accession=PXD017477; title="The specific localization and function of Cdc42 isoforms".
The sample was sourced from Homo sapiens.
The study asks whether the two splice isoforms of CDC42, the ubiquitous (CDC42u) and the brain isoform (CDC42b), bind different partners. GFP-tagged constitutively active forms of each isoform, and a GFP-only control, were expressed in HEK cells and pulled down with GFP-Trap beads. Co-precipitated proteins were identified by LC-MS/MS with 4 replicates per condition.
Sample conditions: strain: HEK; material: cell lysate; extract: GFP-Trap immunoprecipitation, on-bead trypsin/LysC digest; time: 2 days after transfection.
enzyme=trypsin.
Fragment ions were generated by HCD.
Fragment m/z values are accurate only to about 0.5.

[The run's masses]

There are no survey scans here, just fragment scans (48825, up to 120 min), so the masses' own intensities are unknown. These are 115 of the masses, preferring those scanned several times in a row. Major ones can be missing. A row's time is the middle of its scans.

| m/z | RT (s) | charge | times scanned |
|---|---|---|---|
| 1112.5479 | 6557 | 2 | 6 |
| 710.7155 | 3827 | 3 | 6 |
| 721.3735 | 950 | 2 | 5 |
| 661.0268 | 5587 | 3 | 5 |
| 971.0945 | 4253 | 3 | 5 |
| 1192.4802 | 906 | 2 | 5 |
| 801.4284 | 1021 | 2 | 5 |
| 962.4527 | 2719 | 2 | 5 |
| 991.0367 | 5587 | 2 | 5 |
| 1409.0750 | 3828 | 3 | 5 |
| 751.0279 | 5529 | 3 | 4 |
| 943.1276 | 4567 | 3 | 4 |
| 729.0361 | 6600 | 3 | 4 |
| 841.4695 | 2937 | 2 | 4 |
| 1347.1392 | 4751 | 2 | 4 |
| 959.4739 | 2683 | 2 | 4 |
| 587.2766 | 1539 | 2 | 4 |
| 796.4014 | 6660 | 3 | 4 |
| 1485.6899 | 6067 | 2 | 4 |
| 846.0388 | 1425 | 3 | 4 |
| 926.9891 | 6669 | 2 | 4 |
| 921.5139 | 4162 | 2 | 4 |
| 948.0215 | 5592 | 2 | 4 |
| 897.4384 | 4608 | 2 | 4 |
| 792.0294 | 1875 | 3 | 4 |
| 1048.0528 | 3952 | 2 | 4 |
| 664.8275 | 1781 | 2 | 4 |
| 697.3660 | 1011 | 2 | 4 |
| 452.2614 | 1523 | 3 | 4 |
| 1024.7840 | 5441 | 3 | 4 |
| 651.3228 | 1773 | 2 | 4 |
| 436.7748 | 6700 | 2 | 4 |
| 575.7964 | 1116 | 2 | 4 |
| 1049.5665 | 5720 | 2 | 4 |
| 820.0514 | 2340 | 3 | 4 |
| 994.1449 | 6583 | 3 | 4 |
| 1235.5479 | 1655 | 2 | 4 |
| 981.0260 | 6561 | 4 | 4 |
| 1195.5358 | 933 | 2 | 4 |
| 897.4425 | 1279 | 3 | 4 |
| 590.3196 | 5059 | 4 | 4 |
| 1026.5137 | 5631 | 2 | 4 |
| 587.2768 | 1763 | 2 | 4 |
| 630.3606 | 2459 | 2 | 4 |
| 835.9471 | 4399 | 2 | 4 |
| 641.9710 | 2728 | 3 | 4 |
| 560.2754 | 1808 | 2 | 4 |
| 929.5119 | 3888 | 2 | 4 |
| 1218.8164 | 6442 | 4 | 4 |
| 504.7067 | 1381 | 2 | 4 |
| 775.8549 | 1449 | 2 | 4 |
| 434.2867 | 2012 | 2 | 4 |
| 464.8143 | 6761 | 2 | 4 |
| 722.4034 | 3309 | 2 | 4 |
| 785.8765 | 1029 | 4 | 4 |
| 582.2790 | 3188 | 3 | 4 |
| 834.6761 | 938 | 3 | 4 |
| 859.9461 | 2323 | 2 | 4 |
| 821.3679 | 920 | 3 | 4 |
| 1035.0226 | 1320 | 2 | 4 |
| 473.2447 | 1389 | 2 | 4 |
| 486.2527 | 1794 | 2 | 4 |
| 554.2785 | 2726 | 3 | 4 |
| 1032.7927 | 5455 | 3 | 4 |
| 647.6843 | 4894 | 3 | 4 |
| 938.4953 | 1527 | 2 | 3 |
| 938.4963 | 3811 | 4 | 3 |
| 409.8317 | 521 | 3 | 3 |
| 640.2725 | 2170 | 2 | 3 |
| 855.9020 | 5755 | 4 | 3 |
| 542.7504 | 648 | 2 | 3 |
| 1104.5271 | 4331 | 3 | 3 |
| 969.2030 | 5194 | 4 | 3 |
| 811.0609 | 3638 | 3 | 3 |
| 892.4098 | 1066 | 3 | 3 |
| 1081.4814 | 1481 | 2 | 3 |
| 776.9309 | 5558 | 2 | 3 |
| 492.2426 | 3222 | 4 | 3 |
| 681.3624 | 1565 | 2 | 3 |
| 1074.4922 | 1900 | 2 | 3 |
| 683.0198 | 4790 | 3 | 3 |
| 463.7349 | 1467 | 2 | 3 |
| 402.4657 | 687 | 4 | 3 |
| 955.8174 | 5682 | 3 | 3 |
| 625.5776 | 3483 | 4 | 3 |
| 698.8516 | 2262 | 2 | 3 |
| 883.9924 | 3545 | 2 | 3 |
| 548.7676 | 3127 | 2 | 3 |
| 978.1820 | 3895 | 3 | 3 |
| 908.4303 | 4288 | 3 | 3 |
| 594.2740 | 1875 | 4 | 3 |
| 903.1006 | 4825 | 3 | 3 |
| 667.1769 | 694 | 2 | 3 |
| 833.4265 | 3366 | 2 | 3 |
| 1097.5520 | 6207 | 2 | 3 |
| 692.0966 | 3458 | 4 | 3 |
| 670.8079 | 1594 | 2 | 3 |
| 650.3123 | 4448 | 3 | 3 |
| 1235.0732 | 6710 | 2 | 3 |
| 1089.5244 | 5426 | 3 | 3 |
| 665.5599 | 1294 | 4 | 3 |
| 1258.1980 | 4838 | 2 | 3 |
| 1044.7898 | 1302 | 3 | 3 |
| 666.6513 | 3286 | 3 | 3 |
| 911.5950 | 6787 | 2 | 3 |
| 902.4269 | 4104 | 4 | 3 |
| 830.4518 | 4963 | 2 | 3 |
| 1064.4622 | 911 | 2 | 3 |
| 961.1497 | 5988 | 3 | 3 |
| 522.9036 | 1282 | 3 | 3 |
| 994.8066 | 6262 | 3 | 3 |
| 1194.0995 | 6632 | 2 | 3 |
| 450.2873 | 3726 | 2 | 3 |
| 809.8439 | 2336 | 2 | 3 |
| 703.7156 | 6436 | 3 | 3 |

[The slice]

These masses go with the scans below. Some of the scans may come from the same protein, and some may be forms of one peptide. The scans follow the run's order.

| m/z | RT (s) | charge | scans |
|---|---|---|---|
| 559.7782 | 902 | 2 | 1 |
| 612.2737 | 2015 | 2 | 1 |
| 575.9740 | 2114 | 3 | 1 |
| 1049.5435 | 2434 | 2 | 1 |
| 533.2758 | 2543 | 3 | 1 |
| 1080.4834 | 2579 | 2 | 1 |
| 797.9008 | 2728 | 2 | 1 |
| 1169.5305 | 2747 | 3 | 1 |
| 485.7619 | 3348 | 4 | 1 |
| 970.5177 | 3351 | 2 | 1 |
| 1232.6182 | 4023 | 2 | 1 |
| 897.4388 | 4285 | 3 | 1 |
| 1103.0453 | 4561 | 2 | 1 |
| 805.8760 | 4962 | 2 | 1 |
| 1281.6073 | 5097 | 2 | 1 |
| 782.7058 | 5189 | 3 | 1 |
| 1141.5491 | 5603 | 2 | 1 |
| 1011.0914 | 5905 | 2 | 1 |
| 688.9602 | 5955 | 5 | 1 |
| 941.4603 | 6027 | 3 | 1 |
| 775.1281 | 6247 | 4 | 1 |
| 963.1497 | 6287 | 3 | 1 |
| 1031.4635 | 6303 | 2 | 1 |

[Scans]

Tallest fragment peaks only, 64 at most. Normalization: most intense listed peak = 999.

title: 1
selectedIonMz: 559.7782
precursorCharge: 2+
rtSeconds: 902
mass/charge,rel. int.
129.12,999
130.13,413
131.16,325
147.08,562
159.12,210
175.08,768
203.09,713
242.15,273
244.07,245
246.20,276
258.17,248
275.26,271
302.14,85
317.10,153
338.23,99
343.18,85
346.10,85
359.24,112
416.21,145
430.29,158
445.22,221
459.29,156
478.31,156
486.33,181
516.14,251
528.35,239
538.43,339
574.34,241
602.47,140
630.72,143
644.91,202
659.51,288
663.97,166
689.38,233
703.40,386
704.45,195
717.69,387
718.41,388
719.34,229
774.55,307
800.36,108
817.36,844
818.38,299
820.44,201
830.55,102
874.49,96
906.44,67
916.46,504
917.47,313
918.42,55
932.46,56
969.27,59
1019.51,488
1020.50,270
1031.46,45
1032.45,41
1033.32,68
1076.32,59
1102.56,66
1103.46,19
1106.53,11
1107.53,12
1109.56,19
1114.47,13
Candidate sequences:
#1 VCVNEEGIQK: probable
Source protein: Dihydroxyacetone phosphate acyltransferase (GNPAT, O15228)
Peak labels: 147.08 y1, 275.26 y2, 445.22 y4, 574.34 y5, 703.40 y6, 817.36 y7, 916.46 y8, 1019.51 y9, 203.09 b2, 302.14 b3, 416.21 b4, 129.12 y1-H2O, 258.17 y2-NH3, 800.36 y7-NH3, 175.08 a2, 704.45 y6 13C, 818.38 y7 13C, 917.47 y8 13C, 1020.50 y9 13C

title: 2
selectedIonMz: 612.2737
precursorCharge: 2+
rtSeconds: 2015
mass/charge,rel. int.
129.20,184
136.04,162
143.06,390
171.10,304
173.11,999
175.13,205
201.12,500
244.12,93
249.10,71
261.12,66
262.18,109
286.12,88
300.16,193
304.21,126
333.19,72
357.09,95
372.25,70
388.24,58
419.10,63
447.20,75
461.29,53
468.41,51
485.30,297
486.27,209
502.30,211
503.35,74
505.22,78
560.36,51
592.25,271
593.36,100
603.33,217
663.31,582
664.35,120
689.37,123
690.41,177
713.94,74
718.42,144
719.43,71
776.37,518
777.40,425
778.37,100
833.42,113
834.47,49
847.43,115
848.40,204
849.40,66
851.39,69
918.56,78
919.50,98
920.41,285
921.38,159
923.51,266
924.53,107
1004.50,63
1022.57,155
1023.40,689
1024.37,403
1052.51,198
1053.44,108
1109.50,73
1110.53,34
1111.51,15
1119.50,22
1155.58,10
Candidate sequences:
#1 SLCSDDTPMVR: probable
Source protein: Serine/threonine-protein phosphatase 2A 65 kDa regulatory subunit A beta isoform (PPP2R1B, P30154)
Peak labels: 175.13 y1, 502.30 y4, 603.33 y5, 718.42 y6, 833.42 y7, 920.41 y8, 1023.40 y9, 201.12 b2, 304.21 b3, 388.24 y3-NH3, 485.30 y4-NH3, 1119.50 y10-NH3, 286.12 b3-H2O, 173.11 a2, 503.35 y4 13C, 719.43 y6 13C, 834.47 y7 13C, 921.38 y8 13C, 1024.37 y9 13C

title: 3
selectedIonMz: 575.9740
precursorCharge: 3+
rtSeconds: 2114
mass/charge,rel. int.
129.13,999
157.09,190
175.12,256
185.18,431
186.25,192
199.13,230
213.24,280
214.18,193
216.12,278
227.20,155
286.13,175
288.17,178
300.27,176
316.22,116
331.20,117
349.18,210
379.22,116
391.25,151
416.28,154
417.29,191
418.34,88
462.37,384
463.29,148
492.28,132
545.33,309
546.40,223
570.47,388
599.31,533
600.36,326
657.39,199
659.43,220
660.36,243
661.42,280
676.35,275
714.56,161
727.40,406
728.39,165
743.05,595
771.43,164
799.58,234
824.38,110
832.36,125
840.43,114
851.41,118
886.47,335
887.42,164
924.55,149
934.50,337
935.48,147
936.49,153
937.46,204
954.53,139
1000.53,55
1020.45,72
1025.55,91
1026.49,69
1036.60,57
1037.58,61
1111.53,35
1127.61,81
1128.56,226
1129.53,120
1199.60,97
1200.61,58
Candidate sequences:
#1 KIGDLACANIQHLSSR: probable
Source protein: FAST kinase domain-containing protein 5, mitochondrial (FASTKD5, Q7L8L6)
Peak labels: 175.12 y1, 349.18 y3, 462.37 y4, 599.31 y5, 727.40 y6, 840.43 y7, 954.53 y8, 1025.55 y9, 1128.56 y10, 1199.60 y11, 714.56 y13++, 743.05 y14++, 799.58 y15++, 886.47 b9, 1127.61 b11, 157.09 y1-H2O, 331.20 y3-H2O, 936.49 y8-H2O, 937.46 y8-NH3, 1111.53 y10-NH3, 463.29 y4 13C, 728.39 y6 13C, 887.42 b9 13C, 1026.49 y9 13C, 1129.53 y10 13C, 1200.61 y11 13C

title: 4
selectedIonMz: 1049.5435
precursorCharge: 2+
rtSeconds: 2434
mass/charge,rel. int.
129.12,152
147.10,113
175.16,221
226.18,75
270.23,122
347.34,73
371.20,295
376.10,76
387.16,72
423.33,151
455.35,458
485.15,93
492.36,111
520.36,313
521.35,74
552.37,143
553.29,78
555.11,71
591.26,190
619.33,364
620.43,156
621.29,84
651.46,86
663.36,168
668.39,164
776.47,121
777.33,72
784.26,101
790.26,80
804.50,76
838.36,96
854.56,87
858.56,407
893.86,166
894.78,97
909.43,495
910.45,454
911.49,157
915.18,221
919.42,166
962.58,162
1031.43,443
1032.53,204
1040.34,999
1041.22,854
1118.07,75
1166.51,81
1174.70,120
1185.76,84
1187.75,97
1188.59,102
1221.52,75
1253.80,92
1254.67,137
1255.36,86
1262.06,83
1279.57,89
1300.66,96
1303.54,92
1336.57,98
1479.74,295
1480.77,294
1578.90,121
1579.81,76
Candidate sequences:
#1 LGVLHVGQKLEEQDEFEK: secure
Source protein: Phosphatidylinositol-3-phosphatase SAC1 (SACM1L, Q9NTJ5)
Peak labels: 147.10 y1, 423.33 y3, 552.37 y4, 1166.51 y9, 1479.74 y12, 1578.90 y13, 790.26 y13++, 858.56 y14++, 915.18 y15++, 270.23 b3, 520.36 b5, 619.33 b6, 804.50 b8, 1174.70 b11, 1303.54 b12, 129.12 y1-H2O, 492.36 a5, 776.47 a8, 1040.34 precursor-H2O++, 521.35 b5 13C, 620.43 b6 13C, 1480.77 y12 13C, 1579.81 y13 13C

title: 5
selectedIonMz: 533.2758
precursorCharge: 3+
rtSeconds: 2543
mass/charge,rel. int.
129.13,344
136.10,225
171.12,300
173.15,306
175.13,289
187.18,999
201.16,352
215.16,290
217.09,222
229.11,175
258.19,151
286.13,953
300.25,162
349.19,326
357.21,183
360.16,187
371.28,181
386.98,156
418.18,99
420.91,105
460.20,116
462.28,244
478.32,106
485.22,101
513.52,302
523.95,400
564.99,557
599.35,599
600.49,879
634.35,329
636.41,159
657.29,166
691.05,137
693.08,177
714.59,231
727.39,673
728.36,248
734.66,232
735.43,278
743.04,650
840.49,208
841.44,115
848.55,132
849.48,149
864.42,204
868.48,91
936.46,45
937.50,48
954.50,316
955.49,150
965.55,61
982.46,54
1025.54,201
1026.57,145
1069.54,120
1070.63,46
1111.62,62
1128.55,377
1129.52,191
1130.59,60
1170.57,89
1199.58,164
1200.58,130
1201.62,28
Compared with scan 3, this peptide measures about 128.09 Da lighter. Recurring here: that scan's y6, y7, y8, y9, y10, y11, y13++ and y14++.
Candidate sequences:
#1 IGDLACANIQHLSSR: probable
Source protein: FAST kinase domain-containing protein 5, mitochondrial (FASTKD5, Q7L8L6)
Peak labels: 175.13 y1, 349.19 y3, 462.28 y4, 599.35 y5, 300.25 y5++, 727.39 y6, 840.49 y7, 420.91 y7++, 954.50 y8, 1025.54 y9, 513.52 y9++, 1128.55 y10, 564.99 y10++, 1199.58 y11, 600.49 y11++, 657.29 y12++, 714.59 y13++, 743.04 y14++, 171.12 b2, 286.13 b3, 936.46 y8-H2O, 937.50 y8-NH3, 1111.62 y10-NH3, 982.46 b10-NH3, 258.19 a3, 728.36 y6 13C, 841.44 y7 13C, 955.49 y8 13C, 1026.57 y9 13C, 1129.52 y10 13C, 1200.58 y11 13C

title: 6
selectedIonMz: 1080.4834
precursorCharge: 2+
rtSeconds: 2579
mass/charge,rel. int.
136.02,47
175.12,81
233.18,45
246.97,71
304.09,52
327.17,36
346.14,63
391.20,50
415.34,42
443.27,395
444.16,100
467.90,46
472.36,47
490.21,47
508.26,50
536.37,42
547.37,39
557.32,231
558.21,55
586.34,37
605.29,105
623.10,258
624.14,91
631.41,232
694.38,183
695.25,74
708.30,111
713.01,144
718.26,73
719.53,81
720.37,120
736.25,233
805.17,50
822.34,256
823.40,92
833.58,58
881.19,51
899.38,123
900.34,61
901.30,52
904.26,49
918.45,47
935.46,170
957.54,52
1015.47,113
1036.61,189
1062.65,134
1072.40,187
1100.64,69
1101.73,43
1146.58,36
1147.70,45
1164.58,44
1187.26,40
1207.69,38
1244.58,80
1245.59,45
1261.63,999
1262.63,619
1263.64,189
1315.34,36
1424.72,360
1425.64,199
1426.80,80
Candidate sequences:
#1 DMGSCEIYPQTIQHNPNGR: probable
Source protein: Coatomer subunit beta' (COPB2, P35606)
Peak labels: 175.12 y1, 346.14 y3, 443.27 y4, 557.32 y5, 694.38 y6, 822.34 y7, 935.46 y8, 1036.61 y9, 1164.58 y10, 1261.63 y11, 631.41 y11++, 1424.72 y12, 713.01 y12++, 957.54 y17++, 246.97 b2, 304.09 b3, 391.20 b4, 623.10 b6, 736.25 b7, 899.38 b8, 918.45 y8-NH3, 1146.58 y10-H2O, 1147.70 y10-NH3, 1244.58 y11-NH3, 605.29 b6-H2O, 718.26 b7-H2O, 881.19 b8-H2O, 708.30 a7, 136.02 immonium Y, 444.16 y4 13C, 558.21 y5 13C, 624.14 b6 13C, 695.25 y6 13C, 823.40 y7 13C, 900.34 b8 13C, 1245.59 y11-NH3 13C, 1262.63 y11 13C, 1425.64 y12 13C

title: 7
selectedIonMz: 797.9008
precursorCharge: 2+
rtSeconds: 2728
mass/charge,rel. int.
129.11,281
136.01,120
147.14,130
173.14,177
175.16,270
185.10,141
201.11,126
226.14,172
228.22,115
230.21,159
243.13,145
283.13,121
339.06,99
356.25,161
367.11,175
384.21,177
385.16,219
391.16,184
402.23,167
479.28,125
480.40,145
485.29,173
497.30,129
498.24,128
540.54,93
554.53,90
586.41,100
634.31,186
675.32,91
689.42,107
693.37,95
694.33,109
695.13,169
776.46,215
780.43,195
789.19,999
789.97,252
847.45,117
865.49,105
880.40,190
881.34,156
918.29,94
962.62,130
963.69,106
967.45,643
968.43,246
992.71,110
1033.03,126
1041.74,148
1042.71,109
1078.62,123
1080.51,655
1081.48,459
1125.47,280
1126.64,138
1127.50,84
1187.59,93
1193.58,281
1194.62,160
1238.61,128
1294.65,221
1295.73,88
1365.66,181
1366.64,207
Candidate sequences:
#1 QTATILSMDKDCLR: probable
Source protein: GTP-binding protein 1 (GTPBP1, O00178)
Peak labels: 175.16 y1, 391.16 y3, 634.31 y5, 880.40 y7, 967.45 y8, 1080.51 y9, 1193.58 y10, 1294.65 y11, 1365.66 y12, 230.21 b2, 402.23 b4, 283.13 b3-H2O, 384.21 b4-H2O, 385.16 b4-NH3, 497.30 b5-H2O, 1187.59 b11-NH3, 789.19 precursor-H2O++, 968.43 y8 13C, 1081.48 y9 13C, 1194.62 y10 13C, 1295.73 y11 13C

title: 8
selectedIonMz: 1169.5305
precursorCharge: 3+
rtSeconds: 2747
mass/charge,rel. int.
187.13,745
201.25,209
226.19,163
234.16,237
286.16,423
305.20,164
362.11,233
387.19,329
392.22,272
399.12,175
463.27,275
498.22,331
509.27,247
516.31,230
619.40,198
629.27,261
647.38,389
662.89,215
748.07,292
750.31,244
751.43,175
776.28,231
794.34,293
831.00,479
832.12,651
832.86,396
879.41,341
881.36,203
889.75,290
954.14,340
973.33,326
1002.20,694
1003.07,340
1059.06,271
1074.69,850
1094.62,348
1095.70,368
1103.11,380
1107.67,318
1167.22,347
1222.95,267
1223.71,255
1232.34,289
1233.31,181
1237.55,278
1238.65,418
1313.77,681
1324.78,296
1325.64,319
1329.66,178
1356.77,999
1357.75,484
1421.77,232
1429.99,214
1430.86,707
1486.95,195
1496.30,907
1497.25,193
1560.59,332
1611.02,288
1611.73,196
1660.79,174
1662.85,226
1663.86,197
Candidate sequences:
#1 GEVTEMFSYEESN[Deamidated]PKDPAAVTESKEGTEASASK: favoured
Source protein: Signal peptide peptidase (HM13, Q8TCT9), if the peptide is right
Peak labels: 234.16 y2, 305.20 y3, 392.22 y4, 463.27 y5, 750.31 y8, 879.41 y9, 1094.62 y11, 1324.78 y13, 662.89 y13++, 748.07 y15++, 1662.85 y17, 832.12 y17++, 889.75 y18++, 1002.20 y20++, 1103.11 y22++, 1232.34 y24++, 1313.77 y25++, 1430.86 y27++, 1496.30 y28++, 1560.59 y29++, 1074.69 y30+++, 1660.79 y31++, 1107.67 y31+++, 187.13 b2, 286.16 b3, 387.19 b4, 516.31 b5, 647.38 b6, 794.34 b7, 881.36 b8, 1421.77 y27-H2O++, 498.22 b5-H2O, 629.27 b6-H2O, 776.28 b7-H2O, 619.40 a6, 1663.86 y17 13C

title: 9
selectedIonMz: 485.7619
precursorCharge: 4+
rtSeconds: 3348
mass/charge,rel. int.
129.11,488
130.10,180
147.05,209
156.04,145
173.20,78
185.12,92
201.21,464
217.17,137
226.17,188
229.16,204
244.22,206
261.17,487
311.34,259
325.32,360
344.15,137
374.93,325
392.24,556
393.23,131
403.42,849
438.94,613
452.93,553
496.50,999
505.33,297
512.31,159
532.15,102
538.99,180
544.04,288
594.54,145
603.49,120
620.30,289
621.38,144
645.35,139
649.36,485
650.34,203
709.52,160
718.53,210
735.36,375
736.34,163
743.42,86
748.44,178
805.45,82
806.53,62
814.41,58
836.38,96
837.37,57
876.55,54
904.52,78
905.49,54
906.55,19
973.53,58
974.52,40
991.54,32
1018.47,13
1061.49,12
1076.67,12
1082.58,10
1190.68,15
Candidate sequences:
#1 LRLEHVGVSLTDDLMNK: secure
Source protein: FAST kinase domain-containing protein 5, mitochondrial (FASTKD5, Q7L8L6)
Peak labels: 147.05 y1, 261.17 y2, 392.24 y3, 505.33 y4, 620.30 y5, 735.36 y6, 836.38 y7, 512.31 b4, 649.36 b5, 325.32 b5++, 748.44 b6, 374.93 b6++, 805.45 b7, 403.42 b7++, 904.52 b8, 452.93 b8++, 991.54 b9, 496.50 b9++, 603.49 b11++, 718.53 b13++, 129.11 y1-H2O, 973.53 b9-H2O, 544.04 b10-H2O++, 594.54 b11-H2O++, 709.52 b13-H2O++, 876.55 a8, 244.22 y2-NH3 or y4-H2O++, 393.23 y3 13C, 621.38 y5 13C, 650.34 b5 13C, 736.34 y6 13C, 837.37 y7 13C, 905.49 b8 13C

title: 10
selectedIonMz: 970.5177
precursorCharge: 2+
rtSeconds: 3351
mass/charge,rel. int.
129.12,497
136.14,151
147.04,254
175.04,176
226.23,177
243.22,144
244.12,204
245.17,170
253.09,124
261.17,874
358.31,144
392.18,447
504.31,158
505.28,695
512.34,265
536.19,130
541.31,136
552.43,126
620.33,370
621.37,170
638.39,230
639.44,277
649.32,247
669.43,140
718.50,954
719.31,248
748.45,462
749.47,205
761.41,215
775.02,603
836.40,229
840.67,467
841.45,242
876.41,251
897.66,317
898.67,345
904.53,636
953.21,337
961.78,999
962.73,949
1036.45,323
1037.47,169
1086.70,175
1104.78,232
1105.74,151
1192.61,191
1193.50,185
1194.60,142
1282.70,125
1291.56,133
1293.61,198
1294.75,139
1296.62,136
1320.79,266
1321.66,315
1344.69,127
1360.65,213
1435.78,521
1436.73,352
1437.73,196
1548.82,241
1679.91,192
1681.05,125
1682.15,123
The same neutral mass as scan 9, in a different charge state and at about the same time. Recurring here: that scan's b8, b13++, y1, y2, y3, y4, y5 and y7.
Candidate sequences:
#1 LRLEHVGVSLTDDLMNK: secure
Source protein: FAST kinase domain-containing protein 5, mitochondrial (FASTKD5, Q7L8L6)
Peak labels: 147.04 y1, 261.17 y2, 392.18 y3, 505.28 y4, 620.33 y5, 836.40 y7, 1036.45 y9, 1192.61 y11, 1291.56 y12, 512.34 b4, 649.32 b5, 748.45 b6, 904.53 b8, 1104.78 b10, 1320.79 b12, 1435.78 b13, 718.50 b13++, 1548.82 b14, 775.02 b14++, 1679.91 b15, 840.67 b15++, 897.66 b16++, 129.12 y1-H2O, 243.22 y2-H2O, 244.12 y2-NH3, 253.09 b2-NH3, 1086.70 b10-H2O, 961.78 precursor-H2O++, 749.47 b6 13C, 1037.47 y9 13C, 1105.74 b10 13C, 1436.73 b13 13C, 1681.05 b15 13C

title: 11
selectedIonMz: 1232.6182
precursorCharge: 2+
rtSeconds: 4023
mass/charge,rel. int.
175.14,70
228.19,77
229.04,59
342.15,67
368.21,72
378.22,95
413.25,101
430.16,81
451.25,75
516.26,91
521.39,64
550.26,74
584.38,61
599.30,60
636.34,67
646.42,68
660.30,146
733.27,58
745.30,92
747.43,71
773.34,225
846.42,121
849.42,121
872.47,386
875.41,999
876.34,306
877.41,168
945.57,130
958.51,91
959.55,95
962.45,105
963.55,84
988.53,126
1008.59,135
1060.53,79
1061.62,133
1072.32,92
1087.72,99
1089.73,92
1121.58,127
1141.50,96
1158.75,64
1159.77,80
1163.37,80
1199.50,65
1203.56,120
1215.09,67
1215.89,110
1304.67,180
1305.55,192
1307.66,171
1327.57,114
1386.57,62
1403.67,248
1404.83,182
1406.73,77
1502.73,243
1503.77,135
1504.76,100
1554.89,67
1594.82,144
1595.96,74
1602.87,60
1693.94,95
Candidate sequences:
#1 INNACFEAVVVTNTIPQEDKMK: probable
Source protein: Ribose-phosphate pyrophosphokinase 1 (PRPS1, P60891)
Peak labels: 521.39 y4, 875.41 y7, 988.53 y8, 1089.73 y9, 1203.56 y10, 1304.67 y11, 1403.67 y12, 1502.73 y13, 228.19 b2, 342.15 b3, 413.25 b4, 516.26 b5, 962.45 b9, 1061.62 b10, 1159.77 b21++, 1386.57 y12-NH3, 646.42 b6-NH3, 846.42 b8-NH3, 876.34 y7 13C, 1404.83 y12 13C, 1503.77 y13 13C

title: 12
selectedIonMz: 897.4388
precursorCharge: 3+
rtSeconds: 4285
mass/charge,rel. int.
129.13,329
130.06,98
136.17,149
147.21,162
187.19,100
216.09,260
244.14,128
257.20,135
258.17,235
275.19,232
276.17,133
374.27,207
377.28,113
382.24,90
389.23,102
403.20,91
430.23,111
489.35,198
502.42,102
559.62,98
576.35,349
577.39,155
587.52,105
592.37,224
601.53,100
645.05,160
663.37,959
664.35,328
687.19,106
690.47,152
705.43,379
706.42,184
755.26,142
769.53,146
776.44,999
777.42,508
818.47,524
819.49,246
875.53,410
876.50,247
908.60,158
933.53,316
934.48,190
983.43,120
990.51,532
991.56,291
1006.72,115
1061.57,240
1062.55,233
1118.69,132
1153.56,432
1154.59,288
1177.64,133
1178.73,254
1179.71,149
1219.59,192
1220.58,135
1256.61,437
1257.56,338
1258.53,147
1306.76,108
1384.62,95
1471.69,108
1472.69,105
Candidate sequences:
#1 KFTSQLLDQGTSQCYDVLSSDVQK: probable
Source protein: Dihydroxyacetone phosphate acyltransferase (GNPAT, O15228)
Peak labels: 147.21 y1, 275.19 y2, 374.27 y3, 489.35 y4, 576.35 y5, 663.37 y6, 776.44 y7, 875.53 y8, 990.51 y9, 1153.56 y10, 1256.61 y11, 1384.62 y12, 1471.69 y13, 377.28 b3, 592.37 b5, 705.43 b6, 818.47 b7, 933.53 b8, 1061.57 b9, 1118.69 b10, 1219.59 b11, 1306.76 b12, 769.53 b14++, 908.60 b16++, 129.13 y1-H2O, 257.20 y2-H2O, 645.05 b12-H2O++, 258.17 b2-H2O or y2-NH3, 136.17 immonium Y, 577.39 y5 13C, 664.35 y6 13C, 706.42 b6 13C, 777.42 y7 13C, 819.49 b7 13C, 876.50 y8 13C, 934.48 b8 13C, 991.56 y9 13C, 1154.59 y10 13C, 1220.58 b11 13C, 1257.56 y11 13C, 1472.69 y13 13C

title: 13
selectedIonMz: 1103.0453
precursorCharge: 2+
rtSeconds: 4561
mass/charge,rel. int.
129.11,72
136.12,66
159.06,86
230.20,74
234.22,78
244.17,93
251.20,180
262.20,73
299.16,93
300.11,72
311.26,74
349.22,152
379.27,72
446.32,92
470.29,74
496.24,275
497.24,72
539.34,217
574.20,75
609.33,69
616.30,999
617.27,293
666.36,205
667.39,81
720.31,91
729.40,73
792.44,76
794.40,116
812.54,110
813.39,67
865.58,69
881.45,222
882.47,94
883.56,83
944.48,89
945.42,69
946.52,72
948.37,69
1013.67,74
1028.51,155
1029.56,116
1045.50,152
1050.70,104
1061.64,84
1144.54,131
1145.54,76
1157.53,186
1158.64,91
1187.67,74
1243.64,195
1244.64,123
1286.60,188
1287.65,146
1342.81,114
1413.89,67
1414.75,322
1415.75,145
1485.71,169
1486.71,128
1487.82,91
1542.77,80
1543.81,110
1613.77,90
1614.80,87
Against scan 11, the neutral mass is about 259.15 Da lighter. Shared peaks include that scan's b10. Shifted by that mass: scan 11's y4 to 262.20 (y2 here), y7 to 616.30 (y5 here), y8 to 729.40 (y6 here), y10 to 944.48 (y8 here), y11 to 1045.50 (y9 here).
Candidate sequences:
#1 INNACFEAVVVTNTIPQEDK: probable
Source protein: Ribose-phosphate pyrophosphokinase 1 (PRPS1, P60891)
Peak labels: 262.20 y2, 616.30 y5, 729.40 y6, 944.48 y8, 1045.50 y9, 1144.54 y10, 1243.64 y11, 1342.81 y12, 1413.89 y13, 1542.77 y14, 792.44 b7, 1061.64 b10, 129.11 y1-H2O, 244.17 y2-H2O, 1028.51 y9-NH3, 617.27 y5 13C, 1029.56 y9-NH3 13C, 1145.54 y10 13C, 1244.64 y11 13C

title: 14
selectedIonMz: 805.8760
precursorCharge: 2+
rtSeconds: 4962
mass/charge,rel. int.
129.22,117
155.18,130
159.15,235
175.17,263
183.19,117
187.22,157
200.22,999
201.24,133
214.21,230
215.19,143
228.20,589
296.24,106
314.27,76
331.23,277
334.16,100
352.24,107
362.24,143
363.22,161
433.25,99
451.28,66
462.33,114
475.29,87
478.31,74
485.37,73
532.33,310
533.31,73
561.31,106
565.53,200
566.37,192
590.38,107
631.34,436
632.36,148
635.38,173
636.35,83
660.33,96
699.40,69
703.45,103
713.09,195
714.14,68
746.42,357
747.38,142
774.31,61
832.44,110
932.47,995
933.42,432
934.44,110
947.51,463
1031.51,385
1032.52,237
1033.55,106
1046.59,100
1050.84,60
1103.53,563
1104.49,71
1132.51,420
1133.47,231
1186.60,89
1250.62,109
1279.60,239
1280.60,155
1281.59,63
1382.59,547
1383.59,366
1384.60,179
Candidate sequences:
#1 NICFTVWDVGGQDR as its M+1 isotope: probable
Source protein: ADP-ribosylation factor 4 (ARF4, P18085)
Peak labels: 175.17 y1, 475.29 y4, 532.33 y5, 631.34 y6, 746.42 y7, 932.47 y8, 1031.51 y9, 1132.51 y10, 1279.60 y11, 1382.59 y12, 228.20 b2, 331.23 b3, 478.31 b4, 314.27 b3-NH3, 561.31 b5-H2O, 660.33 b6-H2O, 200.22 a2, 159.15 immonium W, 533.31 y5 13C, 632.36 y6 13C, 747.38 y7 13C, 933.42 y8 13C, 1032.52 y9 13C, 1133.47 y10 13C, 1280.60 y11 13C, 1383.59 y12 13C

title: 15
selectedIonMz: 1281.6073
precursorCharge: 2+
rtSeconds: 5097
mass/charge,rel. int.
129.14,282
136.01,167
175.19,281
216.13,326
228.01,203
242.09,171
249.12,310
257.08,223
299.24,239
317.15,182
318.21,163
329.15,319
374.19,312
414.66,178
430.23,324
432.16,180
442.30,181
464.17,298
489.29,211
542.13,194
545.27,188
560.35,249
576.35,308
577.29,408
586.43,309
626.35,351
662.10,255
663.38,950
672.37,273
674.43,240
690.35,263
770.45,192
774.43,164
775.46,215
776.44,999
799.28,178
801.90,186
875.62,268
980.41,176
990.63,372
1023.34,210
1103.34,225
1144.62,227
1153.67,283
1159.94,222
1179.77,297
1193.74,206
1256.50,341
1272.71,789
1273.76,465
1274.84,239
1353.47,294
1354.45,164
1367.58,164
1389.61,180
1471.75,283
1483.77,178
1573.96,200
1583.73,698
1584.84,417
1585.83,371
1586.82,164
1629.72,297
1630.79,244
Relative to scan 12, the neutral mass is about 128.09 Da lighter. Recurring here: that scan's y4, y5, y6, y7, y8, y10, y11 and y13. Shifted by that mass: that scan's b3 to 249.12 (b2 here), b5 to 464.17 (b4 here), b6 to 577.29 (b5 here), b7 to 690.35 (b6 here).
Candidate sequences:
#1 FTSQLLDQGTSQCYDVLSSDVQK: probable
Source protein: Dihydroxyacetone phosphate acyltransferase (GNPAT, O15228)
Peak labels: 374.19 y3, 489.29 y4, 576.35 y5, 663.38 y6, 776.44 y7, 875.62 y8, 1153.67 y10, 1256.50 y11, 1471.75 y13, 1629.72 y15, 249.12 b2, 464.17 b4, 577.29 b5, 690.35 b6, 129.14 y1-H2O, 257.08 y2-H2O, 1367.58 y12-NH3, 560.35 b5-NH3, 672.37 b6-H2O, 990.63 y9 or b9, 1272.71 precursor-H2O++, 136.01 immonium Y, 1630.79 y15 13C

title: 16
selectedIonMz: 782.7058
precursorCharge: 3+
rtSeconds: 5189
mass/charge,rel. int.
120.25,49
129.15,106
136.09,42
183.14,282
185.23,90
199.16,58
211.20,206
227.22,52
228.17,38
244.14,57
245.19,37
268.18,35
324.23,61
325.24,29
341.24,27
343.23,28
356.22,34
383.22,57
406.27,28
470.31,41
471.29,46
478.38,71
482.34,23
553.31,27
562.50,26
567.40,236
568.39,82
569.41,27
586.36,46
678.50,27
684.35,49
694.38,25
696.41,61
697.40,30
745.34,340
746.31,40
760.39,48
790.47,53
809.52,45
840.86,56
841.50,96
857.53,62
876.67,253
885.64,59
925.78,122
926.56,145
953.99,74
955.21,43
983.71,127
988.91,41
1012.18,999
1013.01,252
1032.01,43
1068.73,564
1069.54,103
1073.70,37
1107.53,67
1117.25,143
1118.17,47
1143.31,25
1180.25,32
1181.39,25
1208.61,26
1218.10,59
Candidate sequences:
#1 LPIGDVATQYFADRDMFCAGR: probable
Source protein: T-complex protein 1 subunit eta (CCT7, Q99832)
Peak labels: 406.27 y4, 553.31 y5, 684.35 y6, 790.47 y13++, 840.86 y14++, 876.67 y15++, 925.78 y16++, 983.71 y17++, 1012.18 y18++, 1068.73 y19++, 1117.25 y20++, 745.34 y20+++, 211.20 b2, 324.23 b3, 696.41 b13++, 183.14 a2, 567.40 a6, 120.25 immonium F, 136.09 immonium Y

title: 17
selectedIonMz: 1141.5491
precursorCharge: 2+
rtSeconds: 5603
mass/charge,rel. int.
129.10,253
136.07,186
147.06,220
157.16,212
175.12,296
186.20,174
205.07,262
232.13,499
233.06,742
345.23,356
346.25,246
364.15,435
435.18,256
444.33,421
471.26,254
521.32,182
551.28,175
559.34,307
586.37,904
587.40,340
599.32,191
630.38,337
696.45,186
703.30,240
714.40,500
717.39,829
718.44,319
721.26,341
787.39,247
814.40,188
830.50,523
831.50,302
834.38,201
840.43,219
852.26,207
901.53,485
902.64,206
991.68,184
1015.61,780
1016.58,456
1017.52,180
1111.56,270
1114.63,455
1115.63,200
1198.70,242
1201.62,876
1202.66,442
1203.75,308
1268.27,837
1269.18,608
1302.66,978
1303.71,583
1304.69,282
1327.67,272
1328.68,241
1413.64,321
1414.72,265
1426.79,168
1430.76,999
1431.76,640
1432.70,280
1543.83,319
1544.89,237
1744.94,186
Candidate sequences:
#1 TMMACGGSIQTSVNALSADVLGR: probable
Source protein: T-complex protein 1 subunit eta (CCT7, Q99832)
Peak labels: 175.12 y1, 232.13 y2, 345.23 y3, 444.33 y4, 559.34 y5, 630.38 y6, 717.39 y7, 830.50 y8, 901.53 y9, 1015.61 y10, 1114.63 y11, 1201.62 y12, 1302.66 y13, 1430.76 y14, 1543.83 y15, 1744.94 y18, 233.06 b2, 364.15 b3, 435.18 b4, 852.26 b9, 157.16 y1-H2O, 721.26 b8-H2O, 834.38 b9-H2O, 205.07 a2, 718.44 y7 13C, 831.50 y8 13C, 902.64 y9 13C, 1016.58 y10 13C, 1115.63 y11 13C, 1202.66 y12 13C, 1303.71 y13 13C, 1431.76 y14 13C, 1544.89 y15 13C

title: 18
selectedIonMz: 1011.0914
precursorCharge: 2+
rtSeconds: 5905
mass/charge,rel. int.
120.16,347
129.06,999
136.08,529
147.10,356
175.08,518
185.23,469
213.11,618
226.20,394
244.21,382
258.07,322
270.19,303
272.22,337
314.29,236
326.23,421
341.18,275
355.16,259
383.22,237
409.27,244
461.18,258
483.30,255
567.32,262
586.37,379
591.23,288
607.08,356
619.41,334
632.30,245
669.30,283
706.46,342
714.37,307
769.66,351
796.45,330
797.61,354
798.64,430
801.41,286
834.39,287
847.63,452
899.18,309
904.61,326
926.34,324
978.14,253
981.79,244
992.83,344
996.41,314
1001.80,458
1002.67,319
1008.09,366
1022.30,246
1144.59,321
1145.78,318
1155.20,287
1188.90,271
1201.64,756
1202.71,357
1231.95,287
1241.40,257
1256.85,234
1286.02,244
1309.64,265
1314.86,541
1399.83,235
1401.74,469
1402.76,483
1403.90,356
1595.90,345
Candidate sequences:
#1 LVIVGHSLGGGAAALLATMLR as its M+1 isotope: secure
Source protein: Diacylglycerol lipase-beta (DAGLB, Q8NCG7)
Peak labels: 175.08 y1, 591.23 y5, 1144.59 y12, 1201.64 y13, 1314.86 y14, 1401.74 y15, 1595.90 y17, 798.64 y17++, 904.61 y19++, 213.11 b2, 326.23 b3, 619.41 b6, 706.46 b7, 567.32 b13++, 270.19 y2-H2O, 185.23 a2, 801.41 b8-H2O or b18++, 1001.80 precursor-H2O++, 1202.71 y13 13C, 1402.76 y15 13C

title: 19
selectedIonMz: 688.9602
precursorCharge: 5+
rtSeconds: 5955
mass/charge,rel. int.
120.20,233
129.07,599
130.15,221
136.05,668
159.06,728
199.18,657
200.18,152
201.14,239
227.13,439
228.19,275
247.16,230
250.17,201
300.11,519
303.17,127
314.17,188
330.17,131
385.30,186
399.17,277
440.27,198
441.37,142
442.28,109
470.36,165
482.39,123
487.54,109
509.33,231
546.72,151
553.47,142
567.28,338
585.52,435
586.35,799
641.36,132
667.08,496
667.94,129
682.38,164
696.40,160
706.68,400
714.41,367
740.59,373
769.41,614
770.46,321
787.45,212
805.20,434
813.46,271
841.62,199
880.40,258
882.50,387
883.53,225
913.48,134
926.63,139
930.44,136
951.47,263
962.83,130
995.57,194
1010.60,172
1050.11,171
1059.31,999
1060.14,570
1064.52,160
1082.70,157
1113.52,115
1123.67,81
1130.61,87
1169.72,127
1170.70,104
Candidate sequences:
#1 ILWSFGTLNYKPPNAEEFYSSLISEIHRK as its M+1 isotope: probable
Source protein: FAST kinase domain-containing protein 5, mitochondrial (FASTKD5, Q7L8L6)
Peak labels: 303.17 y2, 440.27 y3, 553.47 y4, 682.38 y5, 769.41 y6, 882.50 y7, 995.57 y8, 1082.70 y9, 1169.72 y10, 585.52 y10++, 667.08 y11++, 740.59 y12++, 1010.60 y17++, 1059.31 y18++, 706.68 y18+++, 841.62 y21+++, 227.13 b2, 129.07 y1-H2O, 1064.52 y9-H2O, 1050.11 y18-H2O++, 787.45 b7-H2O, 199.18 a2, 385.30 a3 or y6++, 805.20 b7 or y13++, 120.20 immonium F, 136.05 immonium Y, 159.06 immonium W, 770.46 y6 13C, 883.53 y7 13C, 1170.70 y10 13C

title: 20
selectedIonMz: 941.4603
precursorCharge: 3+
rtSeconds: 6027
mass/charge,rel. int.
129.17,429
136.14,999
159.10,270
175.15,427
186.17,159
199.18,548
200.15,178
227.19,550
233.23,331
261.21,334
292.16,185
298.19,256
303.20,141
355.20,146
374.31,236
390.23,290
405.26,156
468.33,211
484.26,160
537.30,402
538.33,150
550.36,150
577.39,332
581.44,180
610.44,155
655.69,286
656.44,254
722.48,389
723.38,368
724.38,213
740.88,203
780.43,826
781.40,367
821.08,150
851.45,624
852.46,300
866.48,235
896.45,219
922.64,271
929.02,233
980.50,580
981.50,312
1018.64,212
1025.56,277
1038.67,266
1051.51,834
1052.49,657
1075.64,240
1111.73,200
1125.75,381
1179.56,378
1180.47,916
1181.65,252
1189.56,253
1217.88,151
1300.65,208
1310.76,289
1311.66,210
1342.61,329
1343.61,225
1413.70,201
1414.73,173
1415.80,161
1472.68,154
Candidate sequences:
#1 IFLAGKDGCLYEVAYQAEAGWFSQR: probable
Source protein: Nuclear pore complex protein Nup155 (NUP155, O75694)
Peak labels: 175.15 y1, 303.20 y2, 390.23 y3, 537.30 y4, 723.38 y5, 780.43 y6, 851.45 y7, 980.50 y8, 1051.51 y9, 1179.56 y10, 1342.61 y11, 1413.70 y12, 1189.56 y21++, 261.21 b2, 374.31 b3, 1018.64 b10, 1310.76 b12, 655.69 b12++, 740.88 b14++, 484.26 b5-H2O, 233.23 a2, 136.14 immonium Y, 159.10 immonium W, 538.33 y4 13C, 724.38 y5 13C, 781.40 y6 13C, 852.46 y7 13C, 981.50 y8 13C, 1052.49 y9 13C, 1311.66 b12 13C, 1343.61 y11 13C, 1414.73 y12 13C

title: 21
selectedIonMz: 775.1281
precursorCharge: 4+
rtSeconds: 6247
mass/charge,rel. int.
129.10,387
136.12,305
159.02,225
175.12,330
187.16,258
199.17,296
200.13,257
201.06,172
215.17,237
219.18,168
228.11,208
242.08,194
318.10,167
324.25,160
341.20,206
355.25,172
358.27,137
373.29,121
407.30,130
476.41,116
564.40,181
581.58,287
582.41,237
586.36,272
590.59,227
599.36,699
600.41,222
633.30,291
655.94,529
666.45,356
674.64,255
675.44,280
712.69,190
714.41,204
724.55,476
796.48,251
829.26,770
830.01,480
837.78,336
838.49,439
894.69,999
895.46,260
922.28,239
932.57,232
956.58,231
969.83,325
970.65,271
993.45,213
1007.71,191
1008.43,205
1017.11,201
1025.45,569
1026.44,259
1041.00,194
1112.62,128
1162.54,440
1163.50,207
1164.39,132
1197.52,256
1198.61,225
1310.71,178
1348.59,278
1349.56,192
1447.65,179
Candidate sequences:
#1 VDKHLCEEENLLQVVWHSMQDEFIR: probable
Source protein: Exocyst complex component 1 (EXOC1, Q9NV70)
Peak labels: 175.12 y1, 564.40 y4, 1025.45 y8, 1162.54 y9, 1348.59 y10, 1447.65 y11, 724.55 y11++, 837.78 y13++, 894.69 y14++, 215.17 b2, 1197.52 b10, 599.36 b10++, 1310.71 b11, 655.94 b11++, 712.69 b12++, 187.16 a2, 1008.43 y8-NH3 or y16++, 159.02 immonium W, 1026.44 y8 13C, 1163.50 y9 13C, 1198.61 b10 13C, 1349.56 y10 13C

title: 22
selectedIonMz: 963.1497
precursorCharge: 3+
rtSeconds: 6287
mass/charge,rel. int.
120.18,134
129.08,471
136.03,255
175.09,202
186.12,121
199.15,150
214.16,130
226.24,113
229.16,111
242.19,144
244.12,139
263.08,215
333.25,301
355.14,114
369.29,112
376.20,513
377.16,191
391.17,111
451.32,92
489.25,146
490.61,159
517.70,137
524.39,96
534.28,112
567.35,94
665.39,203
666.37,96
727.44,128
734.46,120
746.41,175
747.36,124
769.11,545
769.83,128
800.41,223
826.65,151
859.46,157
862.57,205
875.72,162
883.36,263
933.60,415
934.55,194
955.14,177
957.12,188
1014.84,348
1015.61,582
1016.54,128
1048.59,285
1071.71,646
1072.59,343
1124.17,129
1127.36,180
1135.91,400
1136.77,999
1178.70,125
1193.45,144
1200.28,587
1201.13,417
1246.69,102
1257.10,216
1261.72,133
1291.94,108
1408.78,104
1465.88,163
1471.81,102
Candidate sequences:
#1 FDLLKELYTLDGTVGIECPDYRGNR: probable
Source protein: FAST kinase domain-containing protein 5, mitochondrial (FASTKD5, Q7L8L6)
Peak labels: 175.09 y1, 665.39 y5, 333.25 y5++, 769.11 y14++, 826.65 y15++, 883.36 y16++, 933.60 y17++, 1014.84 y18++, 1071.71 y19++, 1135.91 y20++, 1200.28 y21++, 1257.10 y22++, 263.08 b2, 376.20 b3, 489.25 b4, 746.41 b6, 859.46 b7, 1408.78 b12, 1193.45 b21++, 957.12 precursor-H2O+++, 120.18 immonium F, 136.03 immonium Y, 666.37 y5 13C

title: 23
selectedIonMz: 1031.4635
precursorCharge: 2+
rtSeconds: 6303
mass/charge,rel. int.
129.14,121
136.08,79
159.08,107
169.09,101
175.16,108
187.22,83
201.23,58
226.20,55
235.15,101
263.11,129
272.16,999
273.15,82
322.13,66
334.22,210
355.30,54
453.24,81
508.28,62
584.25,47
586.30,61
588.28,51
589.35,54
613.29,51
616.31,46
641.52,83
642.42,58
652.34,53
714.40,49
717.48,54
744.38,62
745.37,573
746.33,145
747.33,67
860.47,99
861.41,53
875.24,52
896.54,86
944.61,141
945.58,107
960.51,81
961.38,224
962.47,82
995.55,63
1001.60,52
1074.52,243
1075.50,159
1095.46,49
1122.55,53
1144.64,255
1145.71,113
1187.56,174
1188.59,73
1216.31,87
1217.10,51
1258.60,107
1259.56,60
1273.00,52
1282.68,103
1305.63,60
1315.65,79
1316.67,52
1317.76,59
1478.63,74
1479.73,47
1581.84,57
Candidate sequences:
#1 MMAFCYQILTDPNFDPR: probable
Source protein: Importin-8 (IPO8, O15397)
Peak labels: 175.16 y1, 272.16 y2, 745.37 y6, 860.47 y7, 961.38 y8, 1074.52 y9, 1187.56 y10, 1315.65 y11, 1478.63 y12, 1581.84 y13, 263.11 b2, 334.22 b3, 584.25 b5, 875.24 b7, 1317.76 b11, 235.15 a2, 453.24 a4, 136.08 immonium Y, 746.33 y6 13C, 861.41 y7 13C, 962.47 y8 13C, 1075.50 y9 13C, 1188.59 y10 13C, 1316.67 y11 13C, 1479.73 y12 13C

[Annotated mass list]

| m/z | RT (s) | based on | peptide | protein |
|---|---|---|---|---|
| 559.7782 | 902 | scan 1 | VCVNEEGIQK | GNPAT |
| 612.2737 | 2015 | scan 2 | SLCSDDTPMVR | PPP2R1B |
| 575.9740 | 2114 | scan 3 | KIGDLACANIQHLSSR | FASTKD5 |
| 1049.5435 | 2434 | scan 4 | LGVLHVGQKLEEQDEFEK | SACM1L |
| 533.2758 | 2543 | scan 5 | IGDLACANIQHLSSR | FASTKD5 |
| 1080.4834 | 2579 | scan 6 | DMGSCEIYPQTIQHNPNGR | COPB2 |
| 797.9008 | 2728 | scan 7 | QTATILSMDKDCLR | GTPBP1 |
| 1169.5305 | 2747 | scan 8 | GEVTEMFSYEESN[Deamidated]PKDPAAVTESKEGTEASASK (uncertain) | HM13, if the peptide is right |
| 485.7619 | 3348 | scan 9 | LRLEHVGVSLTDDLMNK | FASTKD5 |
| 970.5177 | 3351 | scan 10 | LRLEHVGVSLTDDLMNK | FASTKD5 |
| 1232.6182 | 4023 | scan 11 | INNACFEAVVVTNTIPQEDKMK | PRPS1 |
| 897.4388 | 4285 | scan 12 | KFTSQLLDQGTSQCYDVLSSDVQK | GNPAT |
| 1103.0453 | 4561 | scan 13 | INNACFEAVVVTNTIPQEDK | PRPS1 |
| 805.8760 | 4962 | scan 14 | NICFTVWDVGGQDR as its M+1 isotope | ARF4 |
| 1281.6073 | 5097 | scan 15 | FTSQLLDQGTSQCYDVLSSDVQK | GNPAT |
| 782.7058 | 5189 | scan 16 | LPIGDVATQYFADRDMFCAGR | CCT7 |
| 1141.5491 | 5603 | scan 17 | TMMACGGSIQTSVNALSADVLGR | CCT7 |
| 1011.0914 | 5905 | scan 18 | LVIVGHSLGGGAAALLATMLR as its M+1 isotope | DAGLB |
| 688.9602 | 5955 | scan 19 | ILWSFGTLNYKPPNAEEFYSSLISEIHRK as its M+1 isotope | FASTKD5 |
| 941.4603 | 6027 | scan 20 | IFLAGKDGCLYEVAYQAEAGWFSQR | NUP155 |
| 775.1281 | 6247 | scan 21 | VDKHLCEEENLLQVVWHSMQDEFIR | EXOC1 |
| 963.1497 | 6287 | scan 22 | FDLLKELYTLDGTVGIECPDYRGNR | FASTKD5 |
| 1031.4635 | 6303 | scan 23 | MMAFCYQILTDPNFDPR | IPO8 |

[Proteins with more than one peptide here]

- Scans 1, 12 and 15: 3 peptides of Dihydroxyacetone phosphate acyltransferase (GNPAT, O15228). These scans cover residues 137-146 and 606-629 of its 680 residues.
- Scans 3, 5, 9, 10, 19 and 22: 5 peptides of FAST kinase domain-containing protein 5, mitochondrial (FASTKD5, Q7L8L6). These scans cover residues 339-354, 433-461, 508-532 and 616-632 of its 764 residues.
- Scans 11 and 13: 2 peptides of Ribose-phosphate pyrophosphokinase 1 (PRPS1, P60891). These scans cover residues 261-282 of its 318 residues.
- Scans 16 and 17: 2 peptides of T-complex protein 1 subunit eta (CCT7, Q99832). These scans cover residues 293-313 and 322-344 of its 543 residues.